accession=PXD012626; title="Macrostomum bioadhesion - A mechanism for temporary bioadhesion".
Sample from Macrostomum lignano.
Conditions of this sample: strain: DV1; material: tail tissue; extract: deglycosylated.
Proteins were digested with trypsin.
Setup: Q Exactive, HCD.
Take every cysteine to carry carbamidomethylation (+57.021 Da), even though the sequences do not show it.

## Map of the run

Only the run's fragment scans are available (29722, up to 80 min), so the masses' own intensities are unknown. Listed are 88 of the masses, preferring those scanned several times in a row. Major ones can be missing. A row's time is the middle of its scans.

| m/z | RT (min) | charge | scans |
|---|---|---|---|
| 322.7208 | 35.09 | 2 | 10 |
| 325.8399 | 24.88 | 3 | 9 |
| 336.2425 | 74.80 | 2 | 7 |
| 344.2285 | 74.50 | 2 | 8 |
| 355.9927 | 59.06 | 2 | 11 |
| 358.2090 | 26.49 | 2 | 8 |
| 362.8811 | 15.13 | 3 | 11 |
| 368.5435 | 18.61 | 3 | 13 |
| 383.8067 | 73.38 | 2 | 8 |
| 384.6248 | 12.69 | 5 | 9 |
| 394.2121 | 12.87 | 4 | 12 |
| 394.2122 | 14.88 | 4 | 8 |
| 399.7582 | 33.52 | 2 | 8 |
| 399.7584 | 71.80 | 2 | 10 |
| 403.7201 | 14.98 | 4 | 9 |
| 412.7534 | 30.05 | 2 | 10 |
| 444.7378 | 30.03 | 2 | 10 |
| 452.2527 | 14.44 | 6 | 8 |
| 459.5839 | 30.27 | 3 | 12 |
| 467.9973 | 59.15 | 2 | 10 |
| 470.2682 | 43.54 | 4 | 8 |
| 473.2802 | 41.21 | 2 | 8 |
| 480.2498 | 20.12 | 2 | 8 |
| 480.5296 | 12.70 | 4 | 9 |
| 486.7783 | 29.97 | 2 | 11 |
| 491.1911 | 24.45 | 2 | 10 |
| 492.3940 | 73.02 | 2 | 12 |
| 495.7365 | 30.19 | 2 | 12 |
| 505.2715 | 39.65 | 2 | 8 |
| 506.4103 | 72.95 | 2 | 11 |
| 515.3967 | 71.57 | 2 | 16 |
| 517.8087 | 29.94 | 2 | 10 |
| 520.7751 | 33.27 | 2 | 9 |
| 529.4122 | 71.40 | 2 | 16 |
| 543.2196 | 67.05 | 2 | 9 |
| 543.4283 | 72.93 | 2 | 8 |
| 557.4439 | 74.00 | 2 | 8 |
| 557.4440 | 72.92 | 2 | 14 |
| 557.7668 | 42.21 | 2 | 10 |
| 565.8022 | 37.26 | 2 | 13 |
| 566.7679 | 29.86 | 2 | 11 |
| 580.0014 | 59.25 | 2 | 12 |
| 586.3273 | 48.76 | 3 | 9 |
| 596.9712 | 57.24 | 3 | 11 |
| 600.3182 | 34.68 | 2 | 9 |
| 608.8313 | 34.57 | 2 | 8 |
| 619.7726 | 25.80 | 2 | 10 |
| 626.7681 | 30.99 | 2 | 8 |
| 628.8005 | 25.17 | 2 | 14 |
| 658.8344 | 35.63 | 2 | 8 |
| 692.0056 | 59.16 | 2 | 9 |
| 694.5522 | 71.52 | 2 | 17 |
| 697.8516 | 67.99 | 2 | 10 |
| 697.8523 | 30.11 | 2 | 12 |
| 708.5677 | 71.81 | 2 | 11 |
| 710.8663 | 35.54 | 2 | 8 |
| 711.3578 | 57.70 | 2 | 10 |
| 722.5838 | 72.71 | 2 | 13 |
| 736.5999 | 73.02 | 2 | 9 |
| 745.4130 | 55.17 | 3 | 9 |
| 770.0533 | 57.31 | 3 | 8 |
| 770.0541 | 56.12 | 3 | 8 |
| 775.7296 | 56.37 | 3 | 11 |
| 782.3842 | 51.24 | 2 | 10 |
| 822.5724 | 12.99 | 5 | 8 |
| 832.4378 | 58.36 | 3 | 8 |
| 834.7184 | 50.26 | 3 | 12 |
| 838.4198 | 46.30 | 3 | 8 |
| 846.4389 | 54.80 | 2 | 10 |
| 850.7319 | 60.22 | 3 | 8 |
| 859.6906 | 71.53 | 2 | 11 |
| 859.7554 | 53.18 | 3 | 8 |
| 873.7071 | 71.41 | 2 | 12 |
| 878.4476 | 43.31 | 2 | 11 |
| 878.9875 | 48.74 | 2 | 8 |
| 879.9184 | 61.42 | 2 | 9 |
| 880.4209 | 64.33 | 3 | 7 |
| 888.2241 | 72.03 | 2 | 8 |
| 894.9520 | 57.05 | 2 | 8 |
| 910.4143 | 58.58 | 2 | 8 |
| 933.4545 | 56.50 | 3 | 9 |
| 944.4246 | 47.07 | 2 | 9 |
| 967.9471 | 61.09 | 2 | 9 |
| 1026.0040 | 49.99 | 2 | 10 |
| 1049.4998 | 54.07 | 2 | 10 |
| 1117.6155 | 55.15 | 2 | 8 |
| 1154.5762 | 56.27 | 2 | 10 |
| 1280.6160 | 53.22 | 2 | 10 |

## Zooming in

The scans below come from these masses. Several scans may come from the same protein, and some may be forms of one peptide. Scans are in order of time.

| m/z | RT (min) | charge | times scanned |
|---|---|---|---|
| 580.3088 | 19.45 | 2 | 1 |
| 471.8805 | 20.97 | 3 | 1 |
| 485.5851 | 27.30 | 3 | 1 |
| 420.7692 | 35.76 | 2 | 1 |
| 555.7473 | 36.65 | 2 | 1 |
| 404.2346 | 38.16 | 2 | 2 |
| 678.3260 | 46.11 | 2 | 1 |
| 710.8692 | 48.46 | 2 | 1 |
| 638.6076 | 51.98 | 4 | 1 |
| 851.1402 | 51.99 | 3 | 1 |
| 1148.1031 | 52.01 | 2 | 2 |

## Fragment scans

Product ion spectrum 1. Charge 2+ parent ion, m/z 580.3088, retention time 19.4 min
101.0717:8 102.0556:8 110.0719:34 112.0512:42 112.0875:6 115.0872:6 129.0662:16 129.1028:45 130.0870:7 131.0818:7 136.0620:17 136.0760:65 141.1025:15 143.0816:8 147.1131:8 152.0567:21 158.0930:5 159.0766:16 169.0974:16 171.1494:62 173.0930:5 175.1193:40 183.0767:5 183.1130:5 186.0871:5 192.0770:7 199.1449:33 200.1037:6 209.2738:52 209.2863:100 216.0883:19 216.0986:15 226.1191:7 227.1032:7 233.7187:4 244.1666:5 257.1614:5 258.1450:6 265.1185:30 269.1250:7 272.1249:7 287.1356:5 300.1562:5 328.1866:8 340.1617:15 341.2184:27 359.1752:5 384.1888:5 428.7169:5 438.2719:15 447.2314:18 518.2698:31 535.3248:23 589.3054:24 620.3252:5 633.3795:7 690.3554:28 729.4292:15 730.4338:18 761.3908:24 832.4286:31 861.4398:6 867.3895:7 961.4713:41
Candidates, best first:
1. VVEAATAAGGASR | 99%
Source protein: Plus3 domain-containing protein (A0A1I8HIQ4)
Fragment annotation: y1 = 175.1193 | y5 = 447.2314 | y6 = 518.2698 | y7 = 589.3054 | y8 = 690.3554 | y9 = 761.3908 | y10 = 832.4286 | y11 = 961.4713 | b2 = 199.1449 | b3 = 328.1866 | y1-NH3 = 158.0930 | a2 = 171.1494 | internal AGG = 186.0871 | internal AAG = 200.1037 | internal GAS = 216.0986 | internal EAA = 272.1249 | internal VEA = 300.1562 | Imm-E = 102.0556 | Imm-R-NH3 = 112.0875

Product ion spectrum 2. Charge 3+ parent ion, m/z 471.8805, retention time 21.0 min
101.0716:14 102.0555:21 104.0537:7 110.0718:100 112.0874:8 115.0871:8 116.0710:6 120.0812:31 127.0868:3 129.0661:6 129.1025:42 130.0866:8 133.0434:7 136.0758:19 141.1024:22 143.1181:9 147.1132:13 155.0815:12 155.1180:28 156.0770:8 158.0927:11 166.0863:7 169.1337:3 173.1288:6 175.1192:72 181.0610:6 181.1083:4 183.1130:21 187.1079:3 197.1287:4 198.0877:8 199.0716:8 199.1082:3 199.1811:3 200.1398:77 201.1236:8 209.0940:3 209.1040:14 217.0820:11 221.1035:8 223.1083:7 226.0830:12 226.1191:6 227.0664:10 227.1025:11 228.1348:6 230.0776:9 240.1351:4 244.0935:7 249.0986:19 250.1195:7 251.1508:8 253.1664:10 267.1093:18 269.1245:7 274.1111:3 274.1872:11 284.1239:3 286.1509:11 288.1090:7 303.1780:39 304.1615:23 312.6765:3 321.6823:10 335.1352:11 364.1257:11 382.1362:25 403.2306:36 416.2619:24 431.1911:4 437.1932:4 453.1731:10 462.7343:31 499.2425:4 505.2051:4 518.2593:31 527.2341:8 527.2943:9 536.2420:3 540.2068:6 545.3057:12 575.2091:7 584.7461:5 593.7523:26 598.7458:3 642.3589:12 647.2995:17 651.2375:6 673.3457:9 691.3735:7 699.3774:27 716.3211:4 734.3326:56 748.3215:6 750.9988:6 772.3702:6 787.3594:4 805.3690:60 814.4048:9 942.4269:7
Candidates, best first:
1. NIDEHASEDVER | 99%
Source protein: Uncharacterized protein (BOX15_Mlig010847g1, A0A267GM28)
Fragment annotation: y1 = 175.1192 | y2 = 304.1615 | y3 = 403.2306 | y4 = 518.2593 | y5 = 647.2995 | y6 = 734.3326 | y7 = 805.3690 | y8 = 942.4269 | y9++ = 536.2420 | y10++ = 593.7523 | b2 = 228.1348 | y1-NH3 = 158.0927 | y2-H2O = 286.1509 | y6-H2O = 716.3211 | y7-H2O = 787.3594 | y9-H2O++ = 527.2341 | y10-H2O++ = 584.7461 | a2 = 200.1398 | internal DEH-H2O = 364.1257 | internal DEH = 382.1362 | internal DEHA = 453.1731 | Imm-E = 102.0555 | Imm-H = 110.0718 | Imm-R-NH3 = 112.0874

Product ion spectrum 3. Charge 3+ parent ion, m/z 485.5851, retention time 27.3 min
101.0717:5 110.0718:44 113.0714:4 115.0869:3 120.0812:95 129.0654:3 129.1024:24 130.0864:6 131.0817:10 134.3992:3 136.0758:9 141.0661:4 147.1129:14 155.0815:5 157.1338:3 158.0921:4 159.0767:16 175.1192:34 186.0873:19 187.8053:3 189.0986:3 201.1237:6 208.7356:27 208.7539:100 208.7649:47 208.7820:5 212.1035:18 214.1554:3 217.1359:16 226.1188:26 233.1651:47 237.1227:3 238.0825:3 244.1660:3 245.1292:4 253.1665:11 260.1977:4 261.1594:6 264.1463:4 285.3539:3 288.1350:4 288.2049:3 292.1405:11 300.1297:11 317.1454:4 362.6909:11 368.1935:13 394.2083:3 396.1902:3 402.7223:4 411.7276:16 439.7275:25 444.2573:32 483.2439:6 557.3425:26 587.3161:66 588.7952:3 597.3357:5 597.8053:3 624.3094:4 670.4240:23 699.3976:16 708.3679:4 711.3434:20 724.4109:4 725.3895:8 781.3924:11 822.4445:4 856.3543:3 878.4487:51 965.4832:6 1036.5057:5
Candidates, best first:
1. IFGTASPGHPSVER | 99%
Source protein: Uncharacterized protein (BOX15_Mlig000002g2, A0A267ESJ0)
Fragment annotation: y1 = 175.1192 | y5 = 587.3161 | y6++ = 362.6909 | y7 = 781.3924 | y8 = 878.4487 | y8++ = 439.7275 | b2 = 261.1594 | b10 = 965.4832 | b10++ = 483.2439 | y1-NH3 = 158.0921 | y4-NH3++ = 237.1227 | y12-H2O++ = 588.7952 | a2 = 233.1651 | internal PGH = 292.1405 | internal GTAS = 317.1454 | Imm-H = 110.0718 | Imm-F = 120.0812
Probable second peptide in the scan: GGGQIIPTAR (2+, m/z 485.28): b4 = 300.1297 | y4 = 444.2573 | y5 = 557.3425 | y6 = 670.4240

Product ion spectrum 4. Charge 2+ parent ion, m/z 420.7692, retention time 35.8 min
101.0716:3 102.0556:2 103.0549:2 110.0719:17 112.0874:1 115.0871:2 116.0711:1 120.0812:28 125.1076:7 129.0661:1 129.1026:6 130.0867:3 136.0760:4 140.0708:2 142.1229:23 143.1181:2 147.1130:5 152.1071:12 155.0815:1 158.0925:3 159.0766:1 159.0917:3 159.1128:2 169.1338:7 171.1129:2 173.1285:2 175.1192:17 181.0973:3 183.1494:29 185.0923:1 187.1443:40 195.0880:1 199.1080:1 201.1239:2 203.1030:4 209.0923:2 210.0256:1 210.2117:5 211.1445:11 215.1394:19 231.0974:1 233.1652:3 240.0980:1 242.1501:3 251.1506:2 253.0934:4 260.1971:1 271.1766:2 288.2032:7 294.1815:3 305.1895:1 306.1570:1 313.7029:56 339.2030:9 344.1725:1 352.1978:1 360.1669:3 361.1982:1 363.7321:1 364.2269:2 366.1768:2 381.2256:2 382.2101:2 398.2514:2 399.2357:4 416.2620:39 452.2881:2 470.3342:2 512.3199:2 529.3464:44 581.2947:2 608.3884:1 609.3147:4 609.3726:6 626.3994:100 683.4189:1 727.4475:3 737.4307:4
Candidates, best first:
1. LTPLQLR | 99%
Source protein: Uncharacterized protein (BOX15_Mlig000002g2, A0A267ESJ0)
Fragment annotation: y1 = 175.1192 | y2 = 288.2032 | y3 = 416.2620 | y4 = 529.3464 | y5 = 626.3994 | y5++ = 313.7029 | y6 = 727.4475 | y6++ = 364.2269 | b2 = 215.1394 | y1-NH3 = 158.0925 | y2-NH3 = 271.1766 | y3-H2O = 398.2514 | y3-NH3 = 399.2357 | y4-NH3 = 512.3199 | y5-NH3 = 609.3726 | y5-NH3++ = 305.1895 | b3-H2O = 294.1815 | a2 = 187.1443 | internal TP-CO = 171.1129 | internal TP-H2O = 181.0973 | internal PL-CO = 183.1494 | internal TP = 199.1080 | internal PL = 211.1445 | internal LQ = 242.1501 | internal PLQ = 339.2030 | internal PLQL = 452.2881 | Imm-Q = 101.0716 | Imm-R-NH3 = 112.0874

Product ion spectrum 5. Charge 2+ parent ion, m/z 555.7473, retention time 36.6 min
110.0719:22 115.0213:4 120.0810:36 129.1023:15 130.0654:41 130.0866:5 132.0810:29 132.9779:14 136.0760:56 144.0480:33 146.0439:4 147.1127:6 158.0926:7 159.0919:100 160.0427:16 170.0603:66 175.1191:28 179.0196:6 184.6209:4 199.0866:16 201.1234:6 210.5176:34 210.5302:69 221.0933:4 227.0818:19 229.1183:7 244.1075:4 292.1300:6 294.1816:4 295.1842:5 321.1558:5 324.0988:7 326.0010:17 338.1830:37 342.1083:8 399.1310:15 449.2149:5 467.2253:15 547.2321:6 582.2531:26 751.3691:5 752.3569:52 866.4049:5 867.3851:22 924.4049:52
Candidates, best first:
1. WGDGLDEYR | 99%
Source protein: Uncharacterized protein (BOX15_Mlig000002g2, A0A267ESJ0)
Fragment annotation: y1 = 175.1191 | y2 = 338.1830 | y3 = 467.2253 | y4 = 582.2531 | y6 = 752.3569 | y7 = 867.3851 | y8 = 924.4049 | b2 = 244.1075 | y1-NH3 = 158.0926 | y2-NH3 = 321.1558 | y3-H2O = 449.2149 | p-NH3++ = 547.2321 | internal LD-CO = 201.1234 | internal LD = 229.1183 | Imm-Y = 136.0760 | Imm-W = 159.0919

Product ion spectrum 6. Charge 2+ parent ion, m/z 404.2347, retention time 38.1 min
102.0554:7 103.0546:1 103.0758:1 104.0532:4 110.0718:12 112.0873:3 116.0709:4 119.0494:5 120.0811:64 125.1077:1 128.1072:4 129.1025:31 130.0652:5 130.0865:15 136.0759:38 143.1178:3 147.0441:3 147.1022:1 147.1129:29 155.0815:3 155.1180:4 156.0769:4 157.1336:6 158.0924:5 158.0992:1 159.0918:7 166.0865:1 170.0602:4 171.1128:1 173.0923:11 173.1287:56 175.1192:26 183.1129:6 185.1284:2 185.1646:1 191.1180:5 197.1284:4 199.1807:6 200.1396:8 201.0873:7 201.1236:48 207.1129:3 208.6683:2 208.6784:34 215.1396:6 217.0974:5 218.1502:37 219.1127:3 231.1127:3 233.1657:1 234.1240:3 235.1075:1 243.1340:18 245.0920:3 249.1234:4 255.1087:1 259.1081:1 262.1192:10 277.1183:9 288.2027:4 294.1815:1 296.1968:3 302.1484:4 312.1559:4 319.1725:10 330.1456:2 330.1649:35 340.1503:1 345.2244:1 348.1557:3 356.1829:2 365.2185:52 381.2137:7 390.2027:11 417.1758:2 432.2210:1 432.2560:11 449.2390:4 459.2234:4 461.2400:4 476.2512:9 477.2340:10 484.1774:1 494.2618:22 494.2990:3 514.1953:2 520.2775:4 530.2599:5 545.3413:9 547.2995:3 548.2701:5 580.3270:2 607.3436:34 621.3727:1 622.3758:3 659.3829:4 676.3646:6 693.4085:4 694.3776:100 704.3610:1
Candidates, best first:
1. ISLEFAK | 50%
2. ISIEFAK | 50%
I/L variants: identical fragment masses.
Source protein: HMMR_C domain-containing protein (A0A1I8F5W4)
Fragment annotation (best match): y1 = 147.1129 | y2 = 218.1502 | y3 = 365.2185 | y4 = 494.2618 | y5 = 607.3436 | y6 = 694.3776 | b2 = 201.1236 | y1-H2O = 129.1025 | y1-NH3 = 130.0865 | y2-H2O = 200.1396 | y4-H2O = 476.2512 | y4-NH3 = 477.2340 | y6-H2O = 676.3646 | b2-H2O = 183.1129 | b3-H2O = 296.1968 | a2 = 173.1287 | internal FA-CO = 191.1180 | internal LE-CO = 215.1396 | internal FA = 219.1127 | internal LE = 243.1340 | internal EF-CO = 249.1234 | internal EF-H2O = 259.1081 | internal EF = 277.1183 | internal SLE-H2O = 312.1559 | internal EFA-H2O = 330.1456 | internal SLE = 330.1649 | internal EFA = 348.1557 | internal LEF = 390.2027 | internal LEFA = 461.2400 | Imm-E = 102.0554 | Imm-F = 120.0811

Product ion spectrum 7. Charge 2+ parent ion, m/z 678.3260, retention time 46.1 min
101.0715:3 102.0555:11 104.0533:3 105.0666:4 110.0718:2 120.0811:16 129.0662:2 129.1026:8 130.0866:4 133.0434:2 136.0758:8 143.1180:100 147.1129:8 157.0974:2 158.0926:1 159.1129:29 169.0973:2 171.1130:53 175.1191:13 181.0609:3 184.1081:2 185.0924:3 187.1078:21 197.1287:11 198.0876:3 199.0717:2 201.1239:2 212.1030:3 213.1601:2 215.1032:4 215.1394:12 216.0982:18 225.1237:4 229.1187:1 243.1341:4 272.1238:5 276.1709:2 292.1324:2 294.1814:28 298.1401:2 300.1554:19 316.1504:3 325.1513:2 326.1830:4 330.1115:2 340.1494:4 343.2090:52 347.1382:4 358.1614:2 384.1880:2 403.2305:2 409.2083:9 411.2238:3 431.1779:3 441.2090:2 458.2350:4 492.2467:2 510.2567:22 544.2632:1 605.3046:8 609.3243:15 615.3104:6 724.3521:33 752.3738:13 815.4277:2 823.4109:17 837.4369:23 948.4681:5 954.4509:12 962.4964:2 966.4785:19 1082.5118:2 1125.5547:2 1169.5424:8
Candidates, best first:
1. SVSQMAFFDPAR | 99%
Source protein: Uncharacterized protein (BOX15_Mlig000002g2, A0A267ESJ0)
Fragment annotation: y1 = 175.1191 | y3 = 343.2090 | y4 = 458.2350 | y5 = 605.3046 | y6 = 752.3738 | y7 = 823.4109 | y8 = 954.4509 | y9 = 1082.5118 | y10 = 1169.5424 | b2 = 187.1078 | y1-NH3 = 158.0926 | y3-NH3 = 326.1830 | y4-NH3 = 441.2090 | b2-H2O = 169.0973 | b4-H2O = 384.1880 | a2 = 159.1129 | internal SQM = 347.1382 | Imm-Q = 101.0715 | Imm-M = 104.0533 | Imm-F = 120.0811

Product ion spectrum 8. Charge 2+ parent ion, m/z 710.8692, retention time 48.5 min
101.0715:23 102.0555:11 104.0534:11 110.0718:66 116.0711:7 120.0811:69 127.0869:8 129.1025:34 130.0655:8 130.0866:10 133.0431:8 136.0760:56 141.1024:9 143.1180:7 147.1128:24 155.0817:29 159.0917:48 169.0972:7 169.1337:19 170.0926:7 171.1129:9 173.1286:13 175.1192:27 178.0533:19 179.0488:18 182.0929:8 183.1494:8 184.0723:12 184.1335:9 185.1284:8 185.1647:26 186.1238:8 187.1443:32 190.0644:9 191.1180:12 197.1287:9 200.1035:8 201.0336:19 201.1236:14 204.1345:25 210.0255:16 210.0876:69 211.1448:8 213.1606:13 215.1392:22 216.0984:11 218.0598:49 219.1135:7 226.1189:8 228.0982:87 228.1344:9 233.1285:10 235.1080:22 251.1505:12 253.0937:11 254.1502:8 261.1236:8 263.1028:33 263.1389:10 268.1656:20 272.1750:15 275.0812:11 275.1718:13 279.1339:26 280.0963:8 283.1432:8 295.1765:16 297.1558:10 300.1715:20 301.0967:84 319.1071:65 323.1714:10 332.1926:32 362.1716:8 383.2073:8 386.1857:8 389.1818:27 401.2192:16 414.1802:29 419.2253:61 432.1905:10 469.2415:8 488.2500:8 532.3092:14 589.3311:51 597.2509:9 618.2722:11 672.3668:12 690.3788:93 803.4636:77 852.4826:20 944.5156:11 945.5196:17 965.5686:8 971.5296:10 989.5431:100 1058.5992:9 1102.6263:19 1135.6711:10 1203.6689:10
Candidates, best first:
1. GCTIWLTGLSGAGK | 99%
Source protein: Uncharacterized protein (BOX15_Mlig000002g2, A0A267ESJ0)
Fragment annotation: y1 = 147.1128 | y2 = 204.1345 | y3 = 275.1718 | y4 = 332.1926 | y5 = 419.2253 | y6 = 532.3092 | y7 = 589.3311 | y8 = 690.3788 | y9 = 803.4636 | y10 = 989.5431 | y11 = 1102.6263 | y12 = 1203.6689 | b2 = 218.0598 | b3 = 319.1071 | b4 = 432.1905 | b5 = 618.2722 | y1-H2O = 129.1025 | y1-NH3 = 130.0866 | y2-H2O = 186.1238 | y5-H2O = 401.2192 | y8-H2O = 672.3668 | y10-H2O = 971.5296 | b3-H2O = 301.0967 | b4-H2O = 414.1802 | a2 = 190.0644 | internal GL-CO = 143.1180 | internal GL = 171.1129 | internal LS-CO = 173.1286 | internal TI-CO = 187.1443 | internal TI-H2O = 197.1287 | internal LS = 201.1236 | internal TI = 215.1392 | internal SGA = 216.0984 | internal IW-CO = 272.1750 | internal IW = 300.1715 | Imm-C(cam) = 133.0431 | Imm-W = 159.0917

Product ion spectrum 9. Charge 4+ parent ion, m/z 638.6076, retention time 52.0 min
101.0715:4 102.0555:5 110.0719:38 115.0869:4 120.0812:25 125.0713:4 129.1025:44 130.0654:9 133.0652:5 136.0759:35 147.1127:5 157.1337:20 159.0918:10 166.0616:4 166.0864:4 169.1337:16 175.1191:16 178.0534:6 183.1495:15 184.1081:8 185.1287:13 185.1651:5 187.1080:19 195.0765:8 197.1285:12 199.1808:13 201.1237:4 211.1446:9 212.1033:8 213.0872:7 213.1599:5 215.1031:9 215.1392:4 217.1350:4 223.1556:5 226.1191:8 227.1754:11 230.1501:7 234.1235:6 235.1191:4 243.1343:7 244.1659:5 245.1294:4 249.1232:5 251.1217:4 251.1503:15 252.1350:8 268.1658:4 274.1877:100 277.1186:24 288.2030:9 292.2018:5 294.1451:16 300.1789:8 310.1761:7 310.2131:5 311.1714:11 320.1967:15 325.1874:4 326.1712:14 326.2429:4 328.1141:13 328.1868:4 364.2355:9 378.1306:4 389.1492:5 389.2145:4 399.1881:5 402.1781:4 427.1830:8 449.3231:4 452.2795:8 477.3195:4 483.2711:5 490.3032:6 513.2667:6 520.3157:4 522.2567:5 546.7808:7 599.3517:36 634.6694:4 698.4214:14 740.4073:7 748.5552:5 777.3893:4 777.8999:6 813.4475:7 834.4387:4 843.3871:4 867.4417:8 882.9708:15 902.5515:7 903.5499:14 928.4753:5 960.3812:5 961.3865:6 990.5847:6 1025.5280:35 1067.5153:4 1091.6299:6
Candidates, best first:
1. NPVLLLHPLGGWTKPDDVPLDVR | 99%
Source protein: Uncharacterized protein (BOX15_Mlig000002g2, A0A267ESJ0)
Fragment annotation: y1 = 175.1191 | y2 = 274.1877 | y3 = 389.2145 | y5 = 599.3517 | y5++ = 300.1789 | y6 = 698.4214 | y7 = 813.4475 | y8 = 928.4753 | y9 = 1025.5280 | y9++ = 513.2667 | y14++ = 777.8999 | y15++ = 834.4387 | y16++ = 882.9708 | y17+++ = 634.6694 | b2 = 212.1033 | b3 = 311.1714 | b2-NH3 = 195.0765 | b3-NH3 = 294.1451 | b5-NH3 = 520.3157 | b9-H2O++ = 490.3032 | a2 = 184.1081 | internal PLG = 268.1658 | internal PVL = 310.2131 | internal PLGG = 325.1874 | internal PLD = 326.1712 | internal VLL = 326.2429 | internal PDD = 328.1141 | internal LDV = 328.1868 | internal LLH = 364.2355 | internal GGWT = 402.1781 | internal PDDV = 427.1830 | internal LLLH = 477.3195 | Imm-H = 110.0719 | Imm-W = 159.0918

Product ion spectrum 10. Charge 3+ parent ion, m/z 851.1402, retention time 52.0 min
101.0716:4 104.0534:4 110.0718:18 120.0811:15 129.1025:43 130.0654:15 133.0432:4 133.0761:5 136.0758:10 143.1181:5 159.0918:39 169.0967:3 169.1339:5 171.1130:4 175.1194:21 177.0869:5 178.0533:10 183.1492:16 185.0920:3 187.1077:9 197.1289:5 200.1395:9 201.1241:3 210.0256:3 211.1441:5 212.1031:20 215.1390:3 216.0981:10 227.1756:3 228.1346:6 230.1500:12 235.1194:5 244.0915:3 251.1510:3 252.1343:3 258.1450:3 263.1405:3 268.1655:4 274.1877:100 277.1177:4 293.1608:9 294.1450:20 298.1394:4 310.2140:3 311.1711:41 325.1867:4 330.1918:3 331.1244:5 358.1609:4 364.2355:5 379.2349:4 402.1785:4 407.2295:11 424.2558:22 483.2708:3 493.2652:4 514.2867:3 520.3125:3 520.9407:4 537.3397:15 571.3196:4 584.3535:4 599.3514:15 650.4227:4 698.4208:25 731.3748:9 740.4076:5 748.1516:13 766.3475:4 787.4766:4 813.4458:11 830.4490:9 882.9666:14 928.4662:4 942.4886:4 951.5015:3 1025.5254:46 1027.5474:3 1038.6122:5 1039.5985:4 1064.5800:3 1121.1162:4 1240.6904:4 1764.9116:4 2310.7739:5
The same neutral mass as scan 9, at another charge and at about the same time. Shared peaks include scan 9's y1, y2, y5, y6, y7, y8, y9 and y16++.
Candidates, best first:
1. NPVLLLHPLGGWTKPDDVPLDVR | 99%
Source protein: Uncharacterized protein (BOX15_Mlig000002g2, A0A267ESJ0)
Fragment annotation: y1 = 175.1194 | y2 = 274.1877 | y5 = 599.3514 | y6 = 698.4208 | y7 = 813.4458 | y7++ = 407.2295 | y8 = 928.4662 | y9 = 1025.5254 | y16 = 1764.9116 | y16++ = 882.9666 | y17++ = 951.5015 | y19++ = 1064.5800 | y20++ = 1121.1162 | b2 = 212.1031 | b3 = 311.1711 | b4 = 424.2558 | b5 = 537.3397 | b6 = 650.4227 | b7 = 787.4766 | y17-H2O++ = 942.4886 | b3-H2O = 293.1608 | b3-NH3 = 294.1450 | b5-NH3 = 520.3125 | internal LG-CO = 143.1181 | internal PV-CO = 169.1339 | internal LG = 171.1130 | internal PL-CO = 183.1492 | internal PV = 197.1289 | internal PL = 211.1441 | internal LL = 227.1756 | internal LGG = 228.1346 | internal TK = 230.1500 | internal HP = 235.1194 | internal LH = 251.1510 | internal PLG = 268.1655 | internal PVL = 310.2140 | internal PLGG = 325.1867 | internal LLH = 364.2355 | internal GGWT = 402.1785 | Imm-H = 110.0718 | Imm-W = 159.0918

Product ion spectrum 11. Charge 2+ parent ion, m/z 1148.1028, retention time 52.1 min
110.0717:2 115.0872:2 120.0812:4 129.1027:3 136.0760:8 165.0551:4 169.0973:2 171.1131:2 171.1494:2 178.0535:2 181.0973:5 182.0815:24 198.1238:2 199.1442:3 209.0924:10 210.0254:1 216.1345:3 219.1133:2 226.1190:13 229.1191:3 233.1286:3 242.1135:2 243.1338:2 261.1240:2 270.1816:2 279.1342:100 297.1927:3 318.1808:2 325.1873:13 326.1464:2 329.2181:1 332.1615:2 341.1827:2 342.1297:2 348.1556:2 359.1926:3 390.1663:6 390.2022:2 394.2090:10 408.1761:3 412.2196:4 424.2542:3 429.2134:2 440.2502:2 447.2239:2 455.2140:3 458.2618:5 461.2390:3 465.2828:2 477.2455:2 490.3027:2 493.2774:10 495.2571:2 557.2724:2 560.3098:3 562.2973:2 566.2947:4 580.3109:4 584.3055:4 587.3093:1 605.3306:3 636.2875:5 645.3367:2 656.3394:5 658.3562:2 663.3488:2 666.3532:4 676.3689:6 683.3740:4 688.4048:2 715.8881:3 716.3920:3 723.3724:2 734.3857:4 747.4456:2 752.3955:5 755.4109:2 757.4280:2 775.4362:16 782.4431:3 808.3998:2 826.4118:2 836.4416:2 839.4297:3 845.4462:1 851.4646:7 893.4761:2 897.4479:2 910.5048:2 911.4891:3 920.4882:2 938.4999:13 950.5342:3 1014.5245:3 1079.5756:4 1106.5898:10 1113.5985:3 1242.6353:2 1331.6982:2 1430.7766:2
Candidates, best first: none found

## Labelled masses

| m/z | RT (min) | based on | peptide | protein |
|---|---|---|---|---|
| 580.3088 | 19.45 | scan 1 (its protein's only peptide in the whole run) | VVEAATAAGGASR | Plus3 domain-containing protein (A0A1I8HIQ4) (rests on one peptide) |
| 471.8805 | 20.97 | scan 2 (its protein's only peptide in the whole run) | NIDEHASEDVER | Uncharacterized protein (A0A267GM28) (rests on one peptide) |
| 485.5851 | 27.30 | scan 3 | IFGTASPGHPSVER | Uncharacterized protein (A0A267ESJ0) |
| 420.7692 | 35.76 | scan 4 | LTPLQLR | Uncharacterized protein (A0A267ESJ0) |
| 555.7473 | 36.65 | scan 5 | WGDGLDEYR | Uncharacterized protein (A0A267ESJ0) |
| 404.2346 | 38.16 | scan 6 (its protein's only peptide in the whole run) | ISLEFAK (I or L uncertain) | HMMR_C domain-containing protein (A0A1I8F5W4) (rests on one peptide) |
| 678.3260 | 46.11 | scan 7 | SVSQMAFFDPAR | Uncharacterized protein (A0A267ESJ0) |
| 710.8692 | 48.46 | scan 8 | GCTIWLTGLSGAGK | Uncharacterized protein (A0A267ESJ0) |
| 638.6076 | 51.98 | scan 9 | NPVLLLHPLGGWTKPDDVPLDVR | Uncharacterized protein (A0A267ESJ0) |
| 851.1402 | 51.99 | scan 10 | NPVLLLHPLGGWTKPDDVPLDVR | Uncharacterized protein (A0A267ESJ0) |
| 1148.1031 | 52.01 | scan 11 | unlabelled | - |

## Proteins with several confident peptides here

- Scans 3, 4, 5, 7, 8, 9 and 10: 6 peptides of Uncharacterized protein (BOX15_Mlig000002g2, A0A267ESJ0). These scans cover residues 42-55, 359-372, 393-408, 450-472 and 573-584 of its 627 residues.